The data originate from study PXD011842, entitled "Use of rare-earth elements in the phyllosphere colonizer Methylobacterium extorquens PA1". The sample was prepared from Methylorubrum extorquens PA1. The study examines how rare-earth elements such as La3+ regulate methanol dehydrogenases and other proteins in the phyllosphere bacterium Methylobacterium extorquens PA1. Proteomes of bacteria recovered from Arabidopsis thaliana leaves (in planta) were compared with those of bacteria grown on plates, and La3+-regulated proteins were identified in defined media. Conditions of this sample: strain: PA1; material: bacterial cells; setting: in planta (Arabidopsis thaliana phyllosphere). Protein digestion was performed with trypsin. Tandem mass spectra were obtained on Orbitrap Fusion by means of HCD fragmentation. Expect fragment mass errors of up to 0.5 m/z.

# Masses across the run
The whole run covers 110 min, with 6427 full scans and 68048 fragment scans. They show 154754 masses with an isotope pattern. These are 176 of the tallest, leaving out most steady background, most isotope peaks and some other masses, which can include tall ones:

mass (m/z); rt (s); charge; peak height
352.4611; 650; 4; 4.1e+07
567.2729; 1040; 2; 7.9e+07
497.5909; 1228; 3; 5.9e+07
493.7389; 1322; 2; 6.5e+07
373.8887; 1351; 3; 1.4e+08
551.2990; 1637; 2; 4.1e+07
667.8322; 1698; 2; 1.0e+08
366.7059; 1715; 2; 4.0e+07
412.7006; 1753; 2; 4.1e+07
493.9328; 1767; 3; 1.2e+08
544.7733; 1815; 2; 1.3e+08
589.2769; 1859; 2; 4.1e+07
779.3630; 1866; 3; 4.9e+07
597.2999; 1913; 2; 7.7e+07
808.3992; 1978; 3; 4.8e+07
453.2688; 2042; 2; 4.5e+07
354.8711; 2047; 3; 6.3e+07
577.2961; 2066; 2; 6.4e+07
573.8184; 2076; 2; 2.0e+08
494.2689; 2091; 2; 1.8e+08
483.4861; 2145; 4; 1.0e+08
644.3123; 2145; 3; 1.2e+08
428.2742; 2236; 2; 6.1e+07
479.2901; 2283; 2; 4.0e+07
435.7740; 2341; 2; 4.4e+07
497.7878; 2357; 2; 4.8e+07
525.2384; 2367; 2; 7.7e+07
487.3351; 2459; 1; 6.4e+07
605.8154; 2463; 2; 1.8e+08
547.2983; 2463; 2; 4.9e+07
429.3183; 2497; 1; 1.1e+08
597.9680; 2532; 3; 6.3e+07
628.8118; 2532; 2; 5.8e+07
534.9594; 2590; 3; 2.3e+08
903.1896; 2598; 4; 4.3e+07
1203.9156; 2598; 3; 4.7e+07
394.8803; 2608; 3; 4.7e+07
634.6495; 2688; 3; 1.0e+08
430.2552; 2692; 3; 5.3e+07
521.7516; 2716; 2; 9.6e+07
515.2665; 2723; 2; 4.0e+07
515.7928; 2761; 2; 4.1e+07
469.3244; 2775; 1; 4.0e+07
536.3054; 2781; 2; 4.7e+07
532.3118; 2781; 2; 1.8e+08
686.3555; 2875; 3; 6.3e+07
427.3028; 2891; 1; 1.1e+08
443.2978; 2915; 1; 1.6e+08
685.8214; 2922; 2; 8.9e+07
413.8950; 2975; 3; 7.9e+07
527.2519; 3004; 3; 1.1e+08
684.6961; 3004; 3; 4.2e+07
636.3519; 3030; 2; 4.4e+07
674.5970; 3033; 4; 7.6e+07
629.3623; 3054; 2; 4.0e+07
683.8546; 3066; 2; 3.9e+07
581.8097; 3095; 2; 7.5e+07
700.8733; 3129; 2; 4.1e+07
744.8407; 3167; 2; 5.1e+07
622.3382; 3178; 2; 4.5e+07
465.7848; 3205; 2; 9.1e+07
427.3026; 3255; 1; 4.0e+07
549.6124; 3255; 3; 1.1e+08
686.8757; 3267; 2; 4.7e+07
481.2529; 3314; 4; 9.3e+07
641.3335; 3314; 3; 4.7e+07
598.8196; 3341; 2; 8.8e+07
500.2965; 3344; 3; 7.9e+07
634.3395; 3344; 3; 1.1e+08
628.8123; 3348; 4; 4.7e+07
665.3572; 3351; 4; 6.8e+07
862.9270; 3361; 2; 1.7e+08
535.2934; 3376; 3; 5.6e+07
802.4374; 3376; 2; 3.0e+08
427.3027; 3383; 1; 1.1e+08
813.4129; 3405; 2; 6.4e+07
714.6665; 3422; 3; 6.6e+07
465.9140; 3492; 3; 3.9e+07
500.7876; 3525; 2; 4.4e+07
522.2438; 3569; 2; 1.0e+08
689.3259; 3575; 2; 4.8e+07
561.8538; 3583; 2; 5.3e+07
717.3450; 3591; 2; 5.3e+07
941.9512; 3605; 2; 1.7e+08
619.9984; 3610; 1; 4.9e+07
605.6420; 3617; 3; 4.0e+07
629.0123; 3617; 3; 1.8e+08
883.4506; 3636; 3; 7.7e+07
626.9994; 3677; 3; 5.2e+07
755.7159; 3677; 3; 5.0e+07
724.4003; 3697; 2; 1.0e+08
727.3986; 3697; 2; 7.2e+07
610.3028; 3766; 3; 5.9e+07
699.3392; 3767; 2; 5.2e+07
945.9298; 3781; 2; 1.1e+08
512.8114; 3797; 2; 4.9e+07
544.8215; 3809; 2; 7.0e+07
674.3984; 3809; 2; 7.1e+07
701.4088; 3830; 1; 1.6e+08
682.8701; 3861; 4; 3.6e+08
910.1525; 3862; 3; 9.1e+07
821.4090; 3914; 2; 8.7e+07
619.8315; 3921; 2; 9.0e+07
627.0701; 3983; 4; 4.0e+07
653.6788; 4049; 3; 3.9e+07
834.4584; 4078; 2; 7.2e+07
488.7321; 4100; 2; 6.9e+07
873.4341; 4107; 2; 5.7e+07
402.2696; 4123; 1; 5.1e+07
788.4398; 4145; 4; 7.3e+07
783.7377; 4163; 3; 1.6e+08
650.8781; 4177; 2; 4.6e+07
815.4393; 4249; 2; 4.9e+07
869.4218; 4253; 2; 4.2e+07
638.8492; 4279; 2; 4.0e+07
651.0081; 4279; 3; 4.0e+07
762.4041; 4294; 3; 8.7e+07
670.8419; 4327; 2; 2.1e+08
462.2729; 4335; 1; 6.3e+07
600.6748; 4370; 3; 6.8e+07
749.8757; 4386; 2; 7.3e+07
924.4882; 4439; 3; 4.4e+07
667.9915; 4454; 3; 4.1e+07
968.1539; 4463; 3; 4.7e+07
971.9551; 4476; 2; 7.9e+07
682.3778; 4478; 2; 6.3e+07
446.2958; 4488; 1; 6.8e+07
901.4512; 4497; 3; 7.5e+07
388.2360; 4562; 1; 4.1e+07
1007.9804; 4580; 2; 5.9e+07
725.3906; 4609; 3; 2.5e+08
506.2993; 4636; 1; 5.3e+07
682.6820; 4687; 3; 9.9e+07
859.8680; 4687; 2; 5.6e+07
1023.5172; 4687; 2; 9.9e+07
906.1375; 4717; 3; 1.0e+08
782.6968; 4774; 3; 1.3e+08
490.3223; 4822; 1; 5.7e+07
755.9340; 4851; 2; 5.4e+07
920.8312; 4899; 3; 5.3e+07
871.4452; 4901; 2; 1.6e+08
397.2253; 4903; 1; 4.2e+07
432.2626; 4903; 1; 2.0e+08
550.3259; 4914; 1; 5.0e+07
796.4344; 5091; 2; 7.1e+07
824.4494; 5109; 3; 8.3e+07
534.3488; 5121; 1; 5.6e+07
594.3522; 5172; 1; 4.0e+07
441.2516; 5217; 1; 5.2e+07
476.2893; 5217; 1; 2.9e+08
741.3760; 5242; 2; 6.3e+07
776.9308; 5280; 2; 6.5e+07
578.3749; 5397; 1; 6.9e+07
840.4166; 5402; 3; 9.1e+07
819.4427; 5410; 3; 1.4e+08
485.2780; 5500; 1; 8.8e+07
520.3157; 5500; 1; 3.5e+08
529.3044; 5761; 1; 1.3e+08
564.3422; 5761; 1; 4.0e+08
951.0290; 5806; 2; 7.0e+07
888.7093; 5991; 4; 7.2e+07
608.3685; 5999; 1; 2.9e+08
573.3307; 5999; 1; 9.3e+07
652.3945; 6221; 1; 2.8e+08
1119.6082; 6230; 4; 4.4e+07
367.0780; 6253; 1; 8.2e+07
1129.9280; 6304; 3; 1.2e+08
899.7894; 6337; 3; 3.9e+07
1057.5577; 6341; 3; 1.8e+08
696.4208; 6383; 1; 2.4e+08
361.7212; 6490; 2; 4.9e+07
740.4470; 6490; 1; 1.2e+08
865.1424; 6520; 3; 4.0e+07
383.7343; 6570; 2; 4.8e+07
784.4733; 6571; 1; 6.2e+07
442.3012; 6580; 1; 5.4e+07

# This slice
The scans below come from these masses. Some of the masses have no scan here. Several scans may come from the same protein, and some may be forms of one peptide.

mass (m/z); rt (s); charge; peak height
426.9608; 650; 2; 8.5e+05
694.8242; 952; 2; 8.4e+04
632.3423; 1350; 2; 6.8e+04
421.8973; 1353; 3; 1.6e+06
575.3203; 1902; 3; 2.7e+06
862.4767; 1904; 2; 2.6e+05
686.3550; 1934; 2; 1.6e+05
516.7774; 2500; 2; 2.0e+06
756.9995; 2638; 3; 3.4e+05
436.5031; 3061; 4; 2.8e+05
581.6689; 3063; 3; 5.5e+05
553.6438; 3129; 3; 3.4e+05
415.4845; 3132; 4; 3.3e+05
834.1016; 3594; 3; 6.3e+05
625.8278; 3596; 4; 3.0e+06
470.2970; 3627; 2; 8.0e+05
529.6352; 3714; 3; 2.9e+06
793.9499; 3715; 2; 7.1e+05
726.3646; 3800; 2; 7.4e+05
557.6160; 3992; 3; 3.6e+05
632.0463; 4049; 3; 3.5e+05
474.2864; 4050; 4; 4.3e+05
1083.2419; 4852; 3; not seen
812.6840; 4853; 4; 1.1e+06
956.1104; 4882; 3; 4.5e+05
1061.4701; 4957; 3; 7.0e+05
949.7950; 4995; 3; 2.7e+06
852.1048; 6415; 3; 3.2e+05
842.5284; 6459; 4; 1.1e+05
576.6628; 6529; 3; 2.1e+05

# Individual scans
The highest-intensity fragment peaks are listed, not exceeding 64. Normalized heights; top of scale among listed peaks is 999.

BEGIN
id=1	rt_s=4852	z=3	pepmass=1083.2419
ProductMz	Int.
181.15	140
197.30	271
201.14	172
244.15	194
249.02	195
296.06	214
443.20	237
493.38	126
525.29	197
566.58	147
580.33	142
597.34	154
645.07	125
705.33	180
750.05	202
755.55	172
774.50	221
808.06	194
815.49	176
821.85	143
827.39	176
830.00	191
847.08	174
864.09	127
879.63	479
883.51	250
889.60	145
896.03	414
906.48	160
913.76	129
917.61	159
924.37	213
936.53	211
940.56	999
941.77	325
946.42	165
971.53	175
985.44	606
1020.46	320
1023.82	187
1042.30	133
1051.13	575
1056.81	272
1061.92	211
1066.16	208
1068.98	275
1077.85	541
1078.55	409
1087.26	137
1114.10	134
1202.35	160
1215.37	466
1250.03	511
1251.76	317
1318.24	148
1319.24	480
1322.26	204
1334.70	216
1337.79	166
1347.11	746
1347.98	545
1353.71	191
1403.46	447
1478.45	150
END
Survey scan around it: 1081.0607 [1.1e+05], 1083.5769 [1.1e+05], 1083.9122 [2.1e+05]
Putative IDs: {"VPVFIGHAEAVNVEFERPISPEQATEILR": 0.90}
From: Aspartate-semialdehyde dehydrogenase (asd, B7KQK4, Methylorubrum extorquens)
Marked peaks:
b2 197.30
y3++ 201.14
b3 296.06
b4 443.20
y13++ 755.55
y9 1056.81
y19++ 1114.10
y22++ 1250.03
y23++ 1318.24
y24-H2O++ 1337.79
y24++ 1347.11
y12 1353.71
y25++ 1403.46

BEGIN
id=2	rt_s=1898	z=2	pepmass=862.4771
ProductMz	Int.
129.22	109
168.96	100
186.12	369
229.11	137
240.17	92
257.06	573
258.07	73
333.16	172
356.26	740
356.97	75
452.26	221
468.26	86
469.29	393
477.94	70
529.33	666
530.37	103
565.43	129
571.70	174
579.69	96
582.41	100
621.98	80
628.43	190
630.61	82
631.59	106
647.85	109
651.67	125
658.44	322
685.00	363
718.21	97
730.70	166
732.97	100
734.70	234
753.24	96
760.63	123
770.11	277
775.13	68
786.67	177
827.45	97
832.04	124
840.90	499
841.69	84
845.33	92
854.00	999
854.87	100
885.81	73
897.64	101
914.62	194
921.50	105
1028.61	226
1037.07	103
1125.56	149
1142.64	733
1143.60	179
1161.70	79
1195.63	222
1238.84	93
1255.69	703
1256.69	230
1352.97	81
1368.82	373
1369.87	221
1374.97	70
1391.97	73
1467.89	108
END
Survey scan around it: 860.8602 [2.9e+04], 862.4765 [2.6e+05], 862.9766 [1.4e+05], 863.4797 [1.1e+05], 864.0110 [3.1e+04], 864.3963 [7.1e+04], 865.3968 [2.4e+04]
Putative IDs: {"NAAVLINNQKEPVGTR": 0.99}
From: Large ribosomal subunit protein uL14 (rplN, A9W4T0, Methylorubrum extorquens)
Marked peaks:
b2-NH3 168.96
b2 186.12
a3 229.11
b3-NH3 240.17
b3 257.06
y3 333.16
b4 356.26
b5-NH3 452.26
b5 469.29
y5 529.33
y5 13C 530.37
b6-NH3 565.43
b6 582.41
y11++ 628.43
y6 658.44
y12++ 685.00
y13++ 734.70
y14++ 770.11
y8 914.62
b9-NH3 921.50
y9 1028.61
y10-NH3 1125.56
y10 1142.64
y10 13C 1143.60
b11 1195.63
y11 1255.69
y11 13C 1256.69
y12 1368.82
y12 13C 1369.87
b13-NH3 1374.97
b13 1391.97
y13 1467.89

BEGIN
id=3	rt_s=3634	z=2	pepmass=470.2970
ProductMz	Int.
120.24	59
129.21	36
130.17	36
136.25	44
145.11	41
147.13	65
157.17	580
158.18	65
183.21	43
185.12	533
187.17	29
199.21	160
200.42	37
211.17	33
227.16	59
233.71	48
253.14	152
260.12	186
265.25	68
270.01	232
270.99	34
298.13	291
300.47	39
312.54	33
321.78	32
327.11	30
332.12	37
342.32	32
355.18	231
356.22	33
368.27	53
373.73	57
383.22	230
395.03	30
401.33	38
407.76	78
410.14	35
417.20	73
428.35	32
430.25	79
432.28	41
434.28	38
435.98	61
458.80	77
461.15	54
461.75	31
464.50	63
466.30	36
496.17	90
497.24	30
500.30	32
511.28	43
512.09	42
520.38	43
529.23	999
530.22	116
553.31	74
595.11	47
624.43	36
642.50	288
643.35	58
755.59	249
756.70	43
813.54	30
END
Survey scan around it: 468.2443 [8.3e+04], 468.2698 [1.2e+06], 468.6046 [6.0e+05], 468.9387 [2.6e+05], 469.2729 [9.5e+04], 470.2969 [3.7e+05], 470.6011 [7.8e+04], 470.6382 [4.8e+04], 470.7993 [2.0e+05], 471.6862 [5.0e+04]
Putative IDs: {"ALLLPGDIK": 0.99}
From: Putative glucose dehydrogenase, NAD(P)-binding domain (TK0001_1237, A0A2N9AKG6, Methylorubrum extorquens)
Marked peaks:
y1-NH3 130.17
y1 147.13
a2 157.17
b2 185.12
y2 260.12
a3 270.01
b3 298.13
a4 383.22
y4 432.28
y5-H2O 511.28
y5 529.23
y5 13C 530.22
y6-H2O 624.43
y6 642.50
y6 13C 643.35
y7 755.59
y7 13C 756.70

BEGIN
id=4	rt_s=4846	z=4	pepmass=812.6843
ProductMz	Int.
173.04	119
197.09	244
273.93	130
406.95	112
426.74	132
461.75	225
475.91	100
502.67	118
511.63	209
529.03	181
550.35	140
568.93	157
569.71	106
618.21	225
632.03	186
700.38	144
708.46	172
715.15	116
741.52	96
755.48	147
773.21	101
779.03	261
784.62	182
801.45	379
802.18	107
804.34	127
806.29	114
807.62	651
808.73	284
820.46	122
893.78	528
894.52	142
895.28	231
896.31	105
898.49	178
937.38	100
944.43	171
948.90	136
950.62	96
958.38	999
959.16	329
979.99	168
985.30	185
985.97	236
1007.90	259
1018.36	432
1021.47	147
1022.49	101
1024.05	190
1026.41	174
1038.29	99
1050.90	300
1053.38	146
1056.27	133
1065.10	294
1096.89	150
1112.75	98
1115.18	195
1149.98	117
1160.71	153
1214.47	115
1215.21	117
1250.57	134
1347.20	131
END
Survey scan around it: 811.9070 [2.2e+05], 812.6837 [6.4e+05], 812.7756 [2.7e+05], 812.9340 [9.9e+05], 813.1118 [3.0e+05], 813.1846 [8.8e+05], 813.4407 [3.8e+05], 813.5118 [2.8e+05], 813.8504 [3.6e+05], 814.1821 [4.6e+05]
Putative IDs: {"VPVFIGHAEAVNVEFERPISPEQATEILR": 0.99}
From: Aspartate-semialdehyde dehydrogenase (asd, B7KQK4, Methylorubrum extorquens)
Marked peaks:
b2 197.09
b9++ 475.91
y9++ 529.03
y13++ 755.48
y15++ 893.78
b9 950.62
y16++ 958.38
y17++ 1007.90
y27+++ 1018.36
b10 1021.47
b10 13C 1022.49
b19++ 1053.38
b20++ 1096.89
y20++ 1149.98
y21++ 1214.47

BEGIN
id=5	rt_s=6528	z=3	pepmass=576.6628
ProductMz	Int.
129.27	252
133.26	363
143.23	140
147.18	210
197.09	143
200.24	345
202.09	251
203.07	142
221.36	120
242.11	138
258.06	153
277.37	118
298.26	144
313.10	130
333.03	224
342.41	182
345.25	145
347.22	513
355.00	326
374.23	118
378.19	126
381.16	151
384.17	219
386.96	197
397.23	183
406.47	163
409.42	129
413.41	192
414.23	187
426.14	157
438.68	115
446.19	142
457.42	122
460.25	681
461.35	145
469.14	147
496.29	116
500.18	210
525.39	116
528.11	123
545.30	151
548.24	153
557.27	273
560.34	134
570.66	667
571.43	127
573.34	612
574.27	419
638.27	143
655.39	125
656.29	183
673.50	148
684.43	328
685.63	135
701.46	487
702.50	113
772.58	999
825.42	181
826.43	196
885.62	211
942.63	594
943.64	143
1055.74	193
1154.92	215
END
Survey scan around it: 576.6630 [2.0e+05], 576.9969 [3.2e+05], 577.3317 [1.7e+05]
Putative IDs: {"GALSNMVLGLAQLLAEK": 0.99}
From: Putative glucose dehydrogenase, NAD(P)-binding domain (TK0001_1237, A0A2N9AKG6, Methylorubrum extorquens)
Marked peaks:
y1 147.18
b3 242.11
y3 347.22
y7++ 386.96
b9-H2O++ 413.41
y4 460.25
y4 13C 461.35
b6-NH3 557.27
parent-H2O+++ 570.66
y5 573.34
b7-H2O 655.39
b7 673.50
y6-NH3 684.43
y6 701.46
y6 13C 702.50
y7 772.58
y8 885.62
y9 942.63
y9 13C 943.64
y10 1055.74
y11 1154.92

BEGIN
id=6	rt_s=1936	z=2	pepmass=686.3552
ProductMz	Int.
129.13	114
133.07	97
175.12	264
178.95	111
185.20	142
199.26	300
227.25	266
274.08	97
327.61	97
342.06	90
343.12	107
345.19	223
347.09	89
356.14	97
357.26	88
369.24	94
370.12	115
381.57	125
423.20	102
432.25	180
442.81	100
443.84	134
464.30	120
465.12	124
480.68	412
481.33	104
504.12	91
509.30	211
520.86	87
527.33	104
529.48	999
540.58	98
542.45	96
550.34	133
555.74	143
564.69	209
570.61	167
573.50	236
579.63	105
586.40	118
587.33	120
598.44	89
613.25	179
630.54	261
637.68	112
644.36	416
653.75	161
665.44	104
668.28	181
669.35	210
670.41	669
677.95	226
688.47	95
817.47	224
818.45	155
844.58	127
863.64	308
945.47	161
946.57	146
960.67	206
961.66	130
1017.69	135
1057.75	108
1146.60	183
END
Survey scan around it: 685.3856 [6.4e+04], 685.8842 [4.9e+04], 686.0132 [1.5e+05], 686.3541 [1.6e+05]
Putative IDs: {"LLEAQGFHETAR": 0.98}
From: Type II toxin-antitoxin system HicA family toxin (KEC54_23105, A0AAX3WCR3, Methylorubrum extorquens)
Marked peaks:
y1 175.12
a2 199.26
b2 227.25
y3 347.09
b3 356.14
a5 527.33
y10++ 573.50
y5 613.25
y7 817.47
y8 945.47

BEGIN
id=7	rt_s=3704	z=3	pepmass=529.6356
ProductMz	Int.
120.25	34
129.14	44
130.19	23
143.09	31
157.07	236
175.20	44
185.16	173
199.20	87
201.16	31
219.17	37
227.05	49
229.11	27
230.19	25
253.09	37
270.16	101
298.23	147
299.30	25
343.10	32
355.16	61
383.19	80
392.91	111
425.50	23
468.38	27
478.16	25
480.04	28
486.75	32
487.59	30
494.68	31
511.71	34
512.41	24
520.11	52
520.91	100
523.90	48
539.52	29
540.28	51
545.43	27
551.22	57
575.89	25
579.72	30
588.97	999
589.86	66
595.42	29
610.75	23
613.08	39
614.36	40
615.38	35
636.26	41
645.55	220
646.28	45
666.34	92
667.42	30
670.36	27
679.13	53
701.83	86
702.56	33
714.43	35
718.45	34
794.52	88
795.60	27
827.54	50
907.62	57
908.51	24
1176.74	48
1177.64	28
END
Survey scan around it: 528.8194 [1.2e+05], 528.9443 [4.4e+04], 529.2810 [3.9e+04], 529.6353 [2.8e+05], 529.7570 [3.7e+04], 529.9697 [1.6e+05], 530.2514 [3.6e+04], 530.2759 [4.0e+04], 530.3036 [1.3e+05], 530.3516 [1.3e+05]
Compared with scan 3, the neutral mass is about 647.31 Da heavier. Shared peaks include that scan's b2 and b3. Moved by the same mass: scan 3's y1 to 794.52 (y7 here), y2 to 907.62 (y8 here), y5 to 1176.74 (y11 here).
Putative IDs: {"ALLLPGDIKDAAYAR": 0.99}
From: Putative glucose dehydrogenase, NAD(P)-binding domain (TK0001_1237, A0A2N9AKG6, Methylorubrum extorquens)
Marked peaks:
a2 or y1-H2O 157.07
y1 175.20
b2 185.16
y2-NH3 229.11
a3 270.16
b3 298.23
y11+++ 392.91
y10++ 540.28
y5 551.22
y11++ 588.97
y12++ 645.55
y6 666.34
y6 13C 667.42
y13++ 701.83
y7 794.52
y7 13C 795.60
y8 907.62
y8 13C 908.51
y11 1176.74
y11 13C 1177.64

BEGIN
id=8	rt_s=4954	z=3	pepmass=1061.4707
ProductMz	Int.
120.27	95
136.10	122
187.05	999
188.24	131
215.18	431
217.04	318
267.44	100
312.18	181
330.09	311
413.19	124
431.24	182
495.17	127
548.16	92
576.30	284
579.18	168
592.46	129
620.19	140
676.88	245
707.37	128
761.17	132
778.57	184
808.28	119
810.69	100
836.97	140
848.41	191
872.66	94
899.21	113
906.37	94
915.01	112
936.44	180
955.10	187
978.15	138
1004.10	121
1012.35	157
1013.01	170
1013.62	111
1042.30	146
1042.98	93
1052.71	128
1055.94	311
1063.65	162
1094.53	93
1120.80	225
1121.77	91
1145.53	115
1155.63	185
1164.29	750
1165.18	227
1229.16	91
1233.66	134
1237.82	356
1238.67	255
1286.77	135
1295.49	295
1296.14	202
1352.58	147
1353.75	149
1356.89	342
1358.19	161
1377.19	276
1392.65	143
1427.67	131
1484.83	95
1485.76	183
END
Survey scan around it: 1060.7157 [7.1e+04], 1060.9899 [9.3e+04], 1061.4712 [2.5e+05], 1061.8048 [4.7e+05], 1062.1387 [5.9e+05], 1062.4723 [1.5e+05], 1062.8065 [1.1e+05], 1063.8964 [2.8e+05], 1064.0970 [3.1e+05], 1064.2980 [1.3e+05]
Putative IDs: {"TLDTYDFSDTDIC(+57.02)LMSAGGETSKEWSPR": 0.90}
From: Aspartate-semialdehyde dehydrogenase (asd, B7KQK4, Methylorubrum extorquens)
Marked peaks:
imm F 120.27
imm Y 136.10
a2 187.05
b2 215.18
b3-H2O 312.18
b3 330.09
b4-H2O 413.19
b4 431.24
b5-H2O 576.30
y17++ 955.10
y18++ 1012.35
y20++ 1120.80
y21++ 1164.29
y11 1233.66
y22++ 1237.82
y23++ 1295.49
y26++ 1484.83

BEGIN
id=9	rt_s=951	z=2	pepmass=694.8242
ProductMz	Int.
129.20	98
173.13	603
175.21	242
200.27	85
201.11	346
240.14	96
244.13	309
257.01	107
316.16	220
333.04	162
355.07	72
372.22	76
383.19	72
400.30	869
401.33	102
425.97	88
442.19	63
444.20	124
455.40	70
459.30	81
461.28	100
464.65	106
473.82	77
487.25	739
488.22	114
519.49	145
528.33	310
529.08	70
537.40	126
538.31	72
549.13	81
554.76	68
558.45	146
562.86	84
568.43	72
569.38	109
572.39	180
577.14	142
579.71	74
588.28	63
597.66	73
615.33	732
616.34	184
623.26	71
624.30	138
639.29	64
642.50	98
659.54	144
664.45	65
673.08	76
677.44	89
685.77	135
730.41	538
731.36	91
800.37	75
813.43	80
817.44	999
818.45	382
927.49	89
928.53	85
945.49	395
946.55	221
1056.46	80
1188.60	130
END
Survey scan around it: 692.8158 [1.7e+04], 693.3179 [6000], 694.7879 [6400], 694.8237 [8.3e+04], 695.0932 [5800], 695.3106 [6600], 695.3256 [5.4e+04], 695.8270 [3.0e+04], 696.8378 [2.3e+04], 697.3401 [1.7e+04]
Putative IDs: {"AGAGM(+15.99)GGAPPM(+15.99)AGVGR": 0.50, "none of these": 0.50}
From: DNA mismatch repair protein MutL (mutL, B7KQ13, Methylorubrum extorquens), if the peptide is right
Marked peaks:
b2 129.20
y1 175.21
b3 200.27
b4 257.01
y5-NH3 442.19
y5 459.30
b6 461.28
y10++ 464.65
y6-H2O 588.28
y15++ 659.54
parent-H2O++ 685.77
y8 800.37

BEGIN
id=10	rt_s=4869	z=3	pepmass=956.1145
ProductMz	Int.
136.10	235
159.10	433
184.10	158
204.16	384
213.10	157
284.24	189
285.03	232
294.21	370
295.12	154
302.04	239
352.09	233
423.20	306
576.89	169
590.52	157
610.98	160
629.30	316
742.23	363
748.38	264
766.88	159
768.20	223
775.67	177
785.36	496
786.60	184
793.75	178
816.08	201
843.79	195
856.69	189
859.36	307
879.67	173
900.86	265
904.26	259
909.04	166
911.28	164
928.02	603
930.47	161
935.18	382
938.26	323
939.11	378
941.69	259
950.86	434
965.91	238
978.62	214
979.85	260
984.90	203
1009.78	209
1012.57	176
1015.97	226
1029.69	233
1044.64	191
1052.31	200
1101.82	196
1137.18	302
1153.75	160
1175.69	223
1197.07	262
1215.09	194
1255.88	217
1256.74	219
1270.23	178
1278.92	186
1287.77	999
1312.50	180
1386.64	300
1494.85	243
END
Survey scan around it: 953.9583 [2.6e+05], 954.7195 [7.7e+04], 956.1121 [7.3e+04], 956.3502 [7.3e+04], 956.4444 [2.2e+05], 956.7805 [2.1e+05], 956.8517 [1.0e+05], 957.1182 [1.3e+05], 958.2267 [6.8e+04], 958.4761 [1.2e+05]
Putative IDs: unassigned

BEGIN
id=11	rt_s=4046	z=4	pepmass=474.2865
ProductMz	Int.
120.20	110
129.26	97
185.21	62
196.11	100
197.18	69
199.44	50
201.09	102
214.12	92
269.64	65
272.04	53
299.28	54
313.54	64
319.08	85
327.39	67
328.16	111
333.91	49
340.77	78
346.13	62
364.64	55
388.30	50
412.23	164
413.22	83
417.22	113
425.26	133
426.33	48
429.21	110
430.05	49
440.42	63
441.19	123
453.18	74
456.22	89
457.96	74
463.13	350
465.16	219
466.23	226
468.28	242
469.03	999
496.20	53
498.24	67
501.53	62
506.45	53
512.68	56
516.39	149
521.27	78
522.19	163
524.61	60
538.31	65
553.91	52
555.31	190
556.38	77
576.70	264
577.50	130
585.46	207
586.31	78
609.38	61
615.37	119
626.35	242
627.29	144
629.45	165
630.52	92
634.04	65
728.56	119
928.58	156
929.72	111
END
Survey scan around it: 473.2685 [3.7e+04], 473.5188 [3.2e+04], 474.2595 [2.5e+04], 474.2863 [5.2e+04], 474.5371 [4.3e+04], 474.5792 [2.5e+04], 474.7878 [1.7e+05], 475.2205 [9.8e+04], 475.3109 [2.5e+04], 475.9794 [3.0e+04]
Putative IDs: {"KGAALNAVQIAEVLVNRK": 0.99}
From: Aspartate-semialdehyde dehydrogenase (asd, B7KQK4, Methylorubrum extorquens)
Marked peaks:
b3++ 129.26
b4 328.16
y3 417.22
y7++ 429.21
b5 441.19
y4 516.39
y9++ 521.27
b6-NH3 538.31
b6 555.31
b6 13C 556.38
y10++ 585.46
b7-NH3 609.38
b7 626.35
y5 629.45
y6 728.56
y8 928.58
y8 13C 929.72

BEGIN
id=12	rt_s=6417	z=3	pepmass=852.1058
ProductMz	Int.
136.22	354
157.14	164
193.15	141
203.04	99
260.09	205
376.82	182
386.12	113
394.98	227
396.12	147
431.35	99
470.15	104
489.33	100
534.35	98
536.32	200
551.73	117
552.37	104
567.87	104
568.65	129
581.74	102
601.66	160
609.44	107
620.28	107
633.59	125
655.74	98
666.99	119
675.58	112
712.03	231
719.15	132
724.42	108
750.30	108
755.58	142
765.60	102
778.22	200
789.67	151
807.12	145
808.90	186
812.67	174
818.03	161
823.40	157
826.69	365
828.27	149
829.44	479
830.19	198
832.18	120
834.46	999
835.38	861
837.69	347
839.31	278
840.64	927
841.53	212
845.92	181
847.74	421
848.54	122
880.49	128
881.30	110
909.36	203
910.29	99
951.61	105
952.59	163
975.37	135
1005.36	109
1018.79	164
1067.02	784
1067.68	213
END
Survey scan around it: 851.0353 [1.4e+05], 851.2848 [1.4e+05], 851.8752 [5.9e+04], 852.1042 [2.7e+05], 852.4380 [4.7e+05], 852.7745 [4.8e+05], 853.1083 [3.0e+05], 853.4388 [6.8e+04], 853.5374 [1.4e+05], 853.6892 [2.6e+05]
Putative IDs: {"SDGYPSMTALLGLLALAGYQNRDK": 0.90}
From: DUF937 domain-containing protein (BK022_01180, A0A1S1PCD9, Methylorubrum extorquens)
Marked peaks:
imm Y 136.22
b2 203.04
b3 260.09
y6 823.40
b17++ 837.69
b8 839.31
y7 880.49
y17++ 909.36
y8 951.61
b10-H2O 1005.36
y20++ 1067.02

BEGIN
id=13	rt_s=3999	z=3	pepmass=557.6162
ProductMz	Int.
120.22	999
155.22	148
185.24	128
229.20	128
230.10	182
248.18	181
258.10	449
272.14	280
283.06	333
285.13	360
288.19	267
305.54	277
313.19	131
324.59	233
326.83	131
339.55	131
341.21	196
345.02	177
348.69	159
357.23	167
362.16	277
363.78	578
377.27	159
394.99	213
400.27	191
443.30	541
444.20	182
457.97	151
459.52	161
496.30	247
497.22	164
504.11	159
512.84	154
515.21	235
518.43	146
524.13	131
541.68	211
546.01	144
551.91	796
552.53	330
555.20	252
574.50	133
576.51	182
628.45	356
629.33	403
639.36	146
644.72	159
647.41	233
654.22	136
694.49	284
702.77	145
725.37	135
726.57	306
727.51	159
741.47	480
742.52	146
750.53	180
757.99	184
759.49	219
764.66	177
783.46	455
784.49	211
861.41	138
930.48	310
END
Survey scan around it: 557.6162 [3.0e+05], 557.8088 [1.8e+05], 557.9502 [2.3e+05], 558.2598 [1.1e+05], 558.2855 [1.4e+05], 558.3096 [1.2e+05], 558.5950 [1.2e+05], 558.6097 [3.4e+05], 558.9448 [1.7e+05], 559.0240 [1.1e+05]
Putative IDs: {"HFQTNIFGPFYATK": 0.99}
From: Putative glucose dehydrogenase, NAD(P)-binding domain (TK0001_1237, A0A2N9AKG6, Methylorubrum extorquens)
Marked peaks:
imm F 120.22
y2 248.18
b4++ 258.10
b2 285.13
y6++ 363.78
b4-H2O 496.30
parent-H2O+++ 551.91
b5 628.45
y5 629.33
y6 726.57
y6 13C 727.51
b6 741.47
b6 13C 742.52
y7 783.46
y7 13C 784.49
y8 930.48

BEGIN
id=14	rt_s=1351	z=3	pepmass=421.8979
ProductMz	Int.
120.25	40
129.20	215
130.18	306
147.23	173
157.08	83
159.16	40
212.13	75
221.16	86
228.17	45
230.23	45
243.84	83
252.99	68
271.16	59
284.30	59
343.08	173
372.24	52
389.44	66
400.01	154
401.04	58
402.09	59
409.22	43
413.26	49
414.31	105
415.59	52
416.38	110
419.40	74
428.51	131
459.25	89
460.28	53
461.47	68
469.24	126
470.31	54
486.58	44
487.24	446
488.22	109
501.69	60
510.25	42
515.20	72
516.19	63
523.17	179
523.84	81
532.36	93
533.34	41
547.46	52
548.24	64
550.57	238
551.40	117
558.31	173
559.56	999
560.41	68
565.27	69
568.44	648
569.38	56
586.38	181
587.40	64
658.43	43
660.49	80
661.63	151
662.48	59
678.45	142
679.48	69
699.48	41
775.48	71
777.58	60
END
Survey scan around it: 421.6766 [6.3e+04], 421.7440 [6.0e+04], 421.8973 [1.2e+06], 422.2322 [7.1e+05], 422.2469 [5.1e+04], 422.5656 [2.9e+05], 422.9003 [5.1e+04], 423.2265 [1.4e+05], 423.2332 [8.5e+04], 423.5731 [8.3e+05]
Putative IDs: {"RADGSVIRFDK": 0.99}
From: Large ribosomal subunit protein uL14 (rplN, A9W4T0, Methylorubrum extorquens)
Marked peaks:
imm F 120.25
a1 or y1-H2O 129.20
y1-NH3 130.18
y1 147.23
b2 228.17
b3 343.08
y6++ 389.44
y3 409.22
b8++ 428.51
y8++ 461.47
b5-H2O 469.24
b5-H2O 13C 470.31
b5 487.24
b5 13C 488.22
b10-H2O++ 550.57
b10++ 559.56
y4 565.27
b6 586.38
b6 13C 587.40
y5 678.45
y5 13C 679.48
b7 699.48
y6 777.58

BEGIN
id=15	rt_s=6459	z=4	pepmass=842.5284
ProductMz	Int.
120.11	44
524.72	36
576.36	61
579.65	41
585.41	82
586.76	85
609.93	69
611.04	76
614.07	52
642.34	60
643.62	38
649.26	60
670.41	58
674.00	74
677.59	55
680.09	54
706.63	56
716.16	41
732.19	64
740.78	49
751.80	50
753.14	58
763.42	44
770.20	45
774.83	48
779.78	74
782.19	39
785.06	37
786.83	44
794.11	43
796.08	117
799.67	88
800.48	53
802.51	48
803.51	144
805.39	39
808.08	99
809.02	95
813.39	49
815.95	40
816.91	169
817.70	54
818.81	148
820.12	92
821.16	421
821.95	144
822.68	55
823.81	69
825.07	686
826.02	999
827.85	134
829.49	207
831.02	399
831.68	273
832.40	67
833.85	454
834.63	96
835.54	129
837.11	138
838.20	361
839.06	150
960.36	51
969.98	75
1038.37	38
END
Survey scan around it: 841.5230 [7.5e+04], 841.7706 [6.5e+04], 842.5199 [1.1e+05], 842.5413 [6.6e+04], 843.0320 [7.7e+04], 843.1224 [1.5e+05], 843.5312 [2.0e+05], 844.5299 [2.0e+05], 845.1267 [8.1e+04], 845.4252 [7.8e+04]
Putative IDs: not identified

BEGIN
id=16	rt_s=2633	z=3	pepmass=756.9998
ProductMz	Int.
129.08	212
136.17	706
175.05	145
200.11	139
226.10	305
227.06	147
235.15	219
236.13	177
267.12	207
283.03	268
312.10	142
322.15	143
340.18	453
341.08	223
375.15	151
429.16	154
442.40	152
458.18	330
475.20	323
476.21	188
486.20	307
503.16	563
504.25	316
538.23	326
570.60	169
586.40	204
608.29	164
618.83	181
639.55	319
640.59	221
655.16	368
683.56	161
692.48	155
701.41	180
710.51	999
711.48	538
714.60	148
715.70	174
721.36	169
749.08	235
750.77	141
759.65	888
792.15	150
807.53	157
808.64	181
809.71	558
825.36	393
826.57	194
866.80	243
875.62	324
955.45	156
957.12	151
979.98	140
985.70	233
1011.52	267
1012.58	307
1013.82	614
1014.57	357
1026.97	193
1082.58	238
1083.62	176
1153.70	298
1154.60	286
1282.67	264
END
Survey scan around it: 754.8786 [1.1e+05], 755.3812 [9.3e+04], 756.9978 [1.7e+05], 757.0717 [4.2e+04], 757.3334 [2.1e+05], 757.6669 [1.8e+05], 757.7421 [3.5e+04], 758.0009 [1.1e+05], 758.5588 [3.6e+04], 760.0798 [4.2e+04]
Putative IDs: {"ENGGYMTPHEAAGEDATYISR": 0.99}
From: Aspartate-semialdehyde dehydrogenase (asd, B7KQK4, Methylorubrum extorquens)
Marked peaks:
imm Y 136.17
y1 175.05
b2-H2O 226.10
b4-H2O 340.18
y3 375.15
b5-H2O 503.16
y4 538.23
y5 639.55
y6-H2O 692.48
y13-H2O++ 701.41
y6 or y13++ 710.51
y15++ 809.71
y7 825.36
b17++ or y16-NH3++ 866.80
y9 1011.52
y19++ 1013.82
y10 1082.58
y10 13C 1083.62
y11 1153.70
y12 1282.67

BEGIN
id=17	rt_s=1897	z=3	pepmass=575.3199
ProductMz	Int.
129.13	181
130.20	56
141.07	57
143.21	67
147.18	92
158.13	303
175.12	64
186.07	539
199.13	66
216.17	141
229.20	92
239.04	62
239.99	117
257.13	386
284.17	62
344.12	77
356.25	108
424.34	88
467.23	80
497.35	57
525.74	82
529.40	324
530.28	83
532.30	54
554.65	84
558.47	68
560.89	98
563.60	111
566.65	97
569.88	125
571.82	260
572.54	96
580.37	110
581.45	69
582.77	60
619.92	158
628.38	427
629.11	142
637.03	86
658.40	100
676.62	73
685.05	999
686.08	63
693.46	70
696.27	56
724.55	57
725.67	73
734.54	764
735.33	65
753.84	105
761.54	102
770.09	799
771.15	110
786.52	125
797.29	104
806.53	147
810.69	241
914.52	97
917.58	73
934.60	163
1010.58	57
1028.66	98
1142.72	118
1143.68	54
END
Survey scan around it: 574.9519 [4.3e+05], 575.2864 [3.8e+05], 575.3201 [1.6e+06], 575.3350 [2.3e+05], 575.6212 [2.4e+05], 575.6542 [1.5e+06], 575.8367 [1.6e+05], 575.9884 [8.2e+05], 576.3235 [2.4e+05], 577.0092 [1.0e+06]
Same neutral mass as scan 2, at another charge and at about the same time. Recurring here: that scan's y6, y8, y9, y10, y11++, y12++, y13++ and y14++.
Putative IDs: {"NAAVLINNQKEPVGTR": 0.99}
From: Large ribosomal subunit protein uL14 (rplN, A9W4T0, Methylorubrum extorquens)
Marked peaks:
a2 158.13
y1 175.12
b2 186.07
a3 229.20
b3-H2O 239.04
b3 257.13
b4 356.25
y5 529.40
y5 13C 530.28
y10++ 571.82
y11++ 628.38
y6 658.40
y12++ 685.05
y13++ 734.54
y14++ 770.09
y7 786.52
b8 810.69
y8 914.52
y9-H2O 1010.58
y9 1028.66
y10 1142.72
y10 13C 1143.68

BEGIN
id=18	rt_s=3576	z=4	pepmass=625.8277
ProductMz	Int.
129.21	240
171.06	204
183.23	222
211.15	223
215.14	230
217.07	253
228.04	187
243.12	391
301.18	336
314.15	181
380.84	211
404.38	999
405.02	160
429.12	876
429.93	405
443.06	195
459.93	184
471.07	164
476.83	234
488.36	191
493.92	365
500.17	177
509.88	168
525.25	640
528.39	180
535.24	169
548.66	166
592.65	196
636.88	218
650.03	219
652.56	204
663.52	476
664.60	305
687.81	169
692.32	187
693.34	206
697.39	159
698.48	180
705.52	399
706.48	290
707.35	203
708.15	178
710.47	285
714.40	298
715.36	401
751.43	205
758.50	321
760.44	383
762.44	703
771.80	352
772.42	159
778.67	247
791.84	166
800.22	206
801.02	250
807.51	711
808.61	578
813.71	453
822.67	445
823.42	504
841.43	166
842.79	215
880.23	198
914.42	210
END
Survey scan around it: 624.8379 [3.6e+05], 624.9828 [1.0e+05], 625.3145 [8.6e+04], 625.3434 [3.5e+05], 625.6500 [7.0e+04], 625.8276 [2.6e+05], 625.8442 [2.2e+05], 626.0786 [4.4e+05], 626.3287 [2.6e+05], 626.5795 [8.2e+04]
Putative IDs: {"TDPLTKYPRPPFETPPQSFPGK": 0.99}
From: Putative glucose dehydrogenase, NAD(P)-binding domain (TK0001_1237, A0A2N9AKG6, Methylorubrum extorquens)
Marked peaks:
y1-H2O 129.21
b2 217.07
y3 301.18
b3 314.15
y7++ 380.84
b5 528.39
y5 535.24
y6 663.52
y18+++ 692.32
y13++ 715.36
y7 760.44
y20+++ 762.44
b13++ 771.80
b14++ 822.67
y15++ 841.43

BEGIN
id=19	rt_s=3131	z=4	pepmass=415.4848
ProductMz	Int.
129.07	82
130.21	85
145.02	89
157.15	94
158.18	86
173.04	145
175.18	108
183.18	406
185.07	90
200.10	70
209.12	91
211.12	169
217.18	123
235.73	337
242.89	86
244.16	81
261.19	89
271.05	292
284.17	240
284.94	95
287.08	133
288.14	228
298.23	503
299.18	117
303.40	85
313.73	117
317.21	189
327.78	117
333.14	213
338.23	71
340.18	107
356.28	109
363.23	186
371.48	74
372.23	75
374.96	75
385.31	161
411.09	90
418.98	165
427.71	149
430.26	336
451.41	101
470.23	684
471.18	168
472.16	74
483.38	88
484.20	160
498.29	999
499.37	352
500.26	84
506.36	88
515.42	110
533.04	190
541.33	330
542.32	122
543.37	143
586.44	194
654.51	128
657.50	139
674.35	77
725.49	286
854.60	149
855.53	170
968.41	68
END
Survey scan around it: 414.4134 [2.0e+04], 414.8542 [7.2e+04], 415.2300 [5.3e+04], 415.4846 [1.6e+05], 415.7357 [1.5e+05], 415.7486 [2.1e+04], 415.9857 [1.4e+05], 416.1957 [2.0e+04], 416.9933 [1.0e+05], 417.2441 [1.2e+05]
Putative IDs: {"MRPLPPLEALAHASR": 0.99}
From: Type II toxin-antitoxin system HicA family toxin (KEC54_23105, A0AAX3WCR3, Methylorubrum extorquens)
Marked peaks:
y1-H2O 157.15
y1 175.18
y4++ 235.73
y2-H2O 244.16
b2-NH3 or y5++ 271.05
b2 288.14
b5++ 298.23
y6++ 327.78
y3 333.14
y7++ 363.23
b3 385.31
parent-H2O++++ 411.09
y8++ 427.71
y4 470.23
y4 13C 471.18
y9++ 484.20
b4 498.29
b4 13C 499.37
y10++ 533.04
y5 541.33
y5 13C 542.32
y6 654.51
b6-H2O 674.35
y7 725.49
y8 854.60

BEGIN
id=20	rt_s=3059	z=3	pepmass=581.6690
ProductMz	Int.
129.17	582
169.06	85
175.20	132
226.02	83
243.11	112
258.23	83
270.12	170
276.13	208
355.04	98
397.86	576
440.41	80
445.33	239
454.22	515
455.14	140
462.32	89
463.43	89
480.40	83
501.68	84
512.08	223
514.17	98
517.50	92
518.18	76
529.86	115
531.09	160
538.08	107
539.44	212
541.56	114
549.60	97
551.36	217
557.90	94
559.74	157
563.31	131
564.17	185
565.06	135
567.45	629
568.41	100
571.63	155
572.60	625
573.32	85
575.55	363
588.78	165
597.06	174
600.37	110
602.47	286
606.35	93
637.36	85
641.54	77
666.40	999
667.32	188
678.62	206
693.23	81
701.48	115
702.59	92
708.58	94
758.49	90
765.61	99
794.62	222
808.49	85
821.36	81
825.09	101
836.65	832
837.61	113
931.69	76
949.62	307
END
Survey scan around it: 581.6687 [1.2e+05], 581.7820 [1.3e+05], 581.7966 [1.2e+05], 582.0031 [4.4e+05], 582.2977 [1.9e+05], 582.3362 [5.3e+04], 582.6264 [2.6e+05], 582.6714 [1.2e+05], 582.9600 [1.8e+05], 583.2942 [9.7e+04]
Relative to scan 7, the neutral mass is about 156.10 Da heavier. Shared peaks include that scan's y1, y5, y6 and y11++.
Putative IDs: {"RALLLPGDIKDAAYAR": 0.99}
From: Putative glucose dehydrogenase, NAD(P)-binding domain (TK0001_1237, A0A2N9AKG6, Methylorubrum extorquens)
Marked peaks:
a1 129.17
y1 175.20
y7++ 397.86
y8++ 454.22
y4-H2O 462.32
y4 480.40
y9++ 512.08
b10++ or a5 539.44
y5 551.36
b5 567.45
b5 13C 568.41
y11++ 588.78
b11++ 597.06
y6 666.40
y6 13C 667.32
y14++ 758.49
b8 836.65
b8 13C 837.61
b9-H2O 931.69
b9 949.62

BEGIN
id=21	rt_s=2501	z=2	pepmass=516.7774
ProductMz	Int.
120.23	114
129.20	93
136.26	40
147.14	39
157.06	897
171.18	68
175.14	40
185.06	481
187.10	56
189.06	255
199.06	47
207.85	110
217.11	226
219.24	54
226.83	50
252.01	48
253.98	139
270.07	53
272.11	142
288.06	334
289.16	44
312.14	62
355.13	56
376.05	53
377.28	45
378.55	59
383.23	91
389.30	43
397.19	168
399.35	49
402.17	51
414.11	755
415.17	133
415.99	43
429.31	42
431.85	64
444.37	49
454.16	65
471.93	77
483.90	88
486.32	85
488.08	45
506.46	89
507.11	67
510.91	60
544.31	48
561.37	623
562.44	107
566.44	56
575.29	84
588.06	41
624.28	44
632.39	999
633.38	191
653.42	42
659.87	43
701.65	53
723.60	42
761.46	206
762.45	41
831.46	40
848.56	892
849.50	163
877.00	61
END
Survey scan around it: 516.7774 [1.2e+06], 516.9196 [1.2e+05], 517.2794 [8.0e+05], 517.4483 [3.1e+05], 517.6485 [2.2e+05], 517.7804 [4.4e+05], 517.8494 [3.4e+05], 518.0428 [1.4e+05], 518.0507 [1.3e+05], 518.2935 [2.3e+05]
Putative IDs: {"ALSEAFPAAR": 0.90, "IASC(+57.02)EALLR": 0.05}
Marked peaks for the first candidate:
imm F 120.23
a2 or y1-H2O 157.06
y1 175.14
b2 185.06
b3 272.11
b4-H2O 383.23
y4-NH3 397.19
y4 414.11
y4 13C 415.17
y5-NH3 544.31
y5 561.37
y5 13C 562.44
y6 632.39
y6 13C 633.38
y7 761.46
y7 13C 762.45
y8-NH3 831.46
y8 848.56
y8 13C 849.50

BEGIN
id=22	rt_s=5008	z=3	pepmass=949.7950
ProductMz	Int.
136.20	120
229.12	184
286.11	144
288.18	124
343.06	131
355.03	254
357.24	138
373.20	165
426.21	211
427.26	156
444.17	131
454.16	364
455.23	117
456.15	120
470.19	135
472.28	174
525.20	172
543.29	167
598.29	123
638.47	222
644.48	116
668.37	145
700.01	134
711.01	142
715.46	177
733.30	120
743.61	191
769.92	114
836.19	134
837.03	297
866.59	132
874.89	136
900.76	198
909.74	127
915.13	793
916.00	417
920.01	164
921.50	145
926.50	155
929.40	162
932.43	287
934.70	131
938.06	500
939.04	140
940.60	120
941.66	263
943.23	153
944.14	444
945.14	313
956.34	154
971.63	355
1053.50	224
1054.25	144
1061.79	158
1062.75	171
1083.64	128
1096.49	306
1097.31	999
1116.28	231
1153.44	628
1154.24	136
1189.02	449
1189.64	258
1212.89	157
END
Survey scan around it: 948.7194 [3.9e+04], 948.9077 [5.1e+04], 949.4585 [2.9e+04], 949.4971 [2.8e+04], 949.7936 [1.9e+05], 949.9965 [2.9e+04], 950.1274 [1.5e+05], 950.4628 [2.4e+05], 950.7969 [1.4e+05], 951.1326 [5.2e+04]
Putative IDs: {"EGADVAISYLPDEQKDAEAVGNWIEK": 0.90}
From: Putative glucose dehydrogenase, NAD(P)-binding domain (TK0001_1237, A0A2N9AKG6, Methylorubrum extorquens)
Marked peaks:
y4++ 288.18
y15++ or b16++ 866.59
y16++ 915.13
y17++ 971.63
y19++ 1096.49
y10 or b11 1116.28
y20++ 1153.44
y21++ 1189.02

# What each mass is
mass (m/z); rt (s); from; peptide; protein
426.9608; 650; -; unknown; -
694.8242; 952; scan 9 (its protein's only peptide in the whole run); AGAGM(+15.99)GGAPPM(+15.99)AGVGR (only a guess); mutL, if the peptide is right (rests on one peptide)
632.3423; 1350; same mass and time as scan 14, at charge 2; RADGSVIRFDK; rplN
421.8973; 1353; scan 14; RADGSVIRFDK; rplN
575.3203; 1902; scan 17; NAAVLINNQKEPVGTR; rplN
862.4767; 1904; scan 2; NAAVLINNQKEPVGTR; rplN
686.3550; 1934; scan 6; LLEAQGFHETAR; Type II toxin-antitoxin system HicA family toxin (A0AAX3WCR3)
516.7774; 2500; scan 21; ALSEAFPAAR; -
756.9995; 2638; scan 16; ENGGYMTPHEAAGEDATYISR; asd
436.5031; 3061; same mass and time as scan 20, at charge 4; RALLLPGDIKDAAYAR; Putative glucose dehydrogenase, NAD(P)-binding domain (A0A2N9AKG6)
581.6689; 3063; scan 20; RALLLPGDIKDAAYAR; Putative glucose dehydrogenase, NAD(P)-binding domain (A0A2N9AKG6)
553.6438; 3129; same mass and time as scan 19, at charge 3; MRPLPPLEALAHASR; Type II toxin-antitoxin system HicA family toxin (A0AAX3WCR3)
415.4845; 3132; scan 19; MRPLPPLEALAHASR; Type II toxin-antitoxin system HicA family toxin (A0AAX3WCR3)
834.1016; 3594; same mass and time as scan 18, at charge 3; TDPLTKYPRPPFETPPQSFPGK; Putative glucose dehydrogenase, NAD(P)-binding domain (A0A2N9AKG6)
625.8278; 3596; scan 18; TDPLTKYPRPPFETPPQSFPGK; Putative glucose dehydrogenase, NAD(P)-binding domain (A0A2N9AKG6)
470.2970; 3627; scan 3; ALLLPGDIK; Putative glucose dehydrogenase, NAD(P)-binding domain (A0A2N9AKG6)
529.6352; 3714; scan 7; ALLLPGDIKDAAYAR; Putative glucose dehydrogenase, NAD(P)-binding domain (A0A2N9AKG6)
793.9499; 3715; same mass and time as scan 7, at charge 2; ALLLPGDIKDAAYAR; Putative glucose dehydrogenase, NAD(P)-binding domain (A0A2N9AKG6)
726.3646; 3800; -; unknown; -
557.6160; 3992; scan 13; HFQTNIFGPFYATK; Putative glucose dehydrogenase, NAD(P)-binding domain (A0A2N9AKG6)
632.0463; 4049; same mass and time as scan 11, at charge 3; KGAALNAVQIAEVLVNRK; asd
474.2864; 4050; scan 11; KGAALNAVQIAEVLVNRK; asd
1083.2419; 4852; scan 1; VPVFIGHAEAVNVEFERPISPEQATEILR; asd
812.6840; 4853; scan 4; VPVFIGHAEAVNVEFERPISPEQATEILR; asd
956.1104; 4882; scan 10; unknown; -
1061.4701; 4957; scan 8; TLDTYDFSDTDIC(+57.02)LMSAGGETSKEWSPR; asd
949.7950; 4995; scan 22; EGADVAISYLPDEQKDAEAVGNWIEK; Putative glucose dehydrogenase, NAD(P)-binding domain (A0A2N9AKG6)
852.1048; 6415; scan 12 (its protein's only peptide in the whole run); SDGYPSMTALLGLLALAGYQNRDK; DUF937 domain-containing protein (A0A1S1PCD9) (rests on one peptide)
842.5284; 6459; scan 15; unknown; -
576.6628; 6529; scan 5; GALSNMVLGLAQLLAEK; Putative glucose dehydrogenase, NAD(P)-binding domain (A0A2N9AKG6)

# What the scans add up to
- Scans 1, 4, 8, 11 and 16: 4 peptides of Aspartate-semialdehyde dehydrogenase (asd, B7KQK4, Methylorubrum extorquens). These scans cover residues 56-83, 236-264, 276-296 and 318-335 of its 344 residues.
- Scans 2, 14 and 17: 2 peptides of Large ribosomal subunit protein uL14 (rplN, A9W4T0, Methylorubrum extorquens). These scans cover residues 71-97 of its 122 residues.
- Scans 3, 5, 7, 13, 18, 20 and 22: 7 peptides of Putative glucose dehydrogenase, NAD(P)-binding domain (TK0001_1237, A0A2N9AKG6, Methylorubrum extorquens). These scans cover residues 2-23, 69-94, 98-113, 153-166 and 201-217 of its 290 residues.
- Scans 6 and 19: 2 peptides of Type II toxin-antitoxin system HicA family toxin (KEC54_23105, A0AAX3WCR3, Methylorubrum extorquens). These scans cover residues 1-27 of its 97 residues.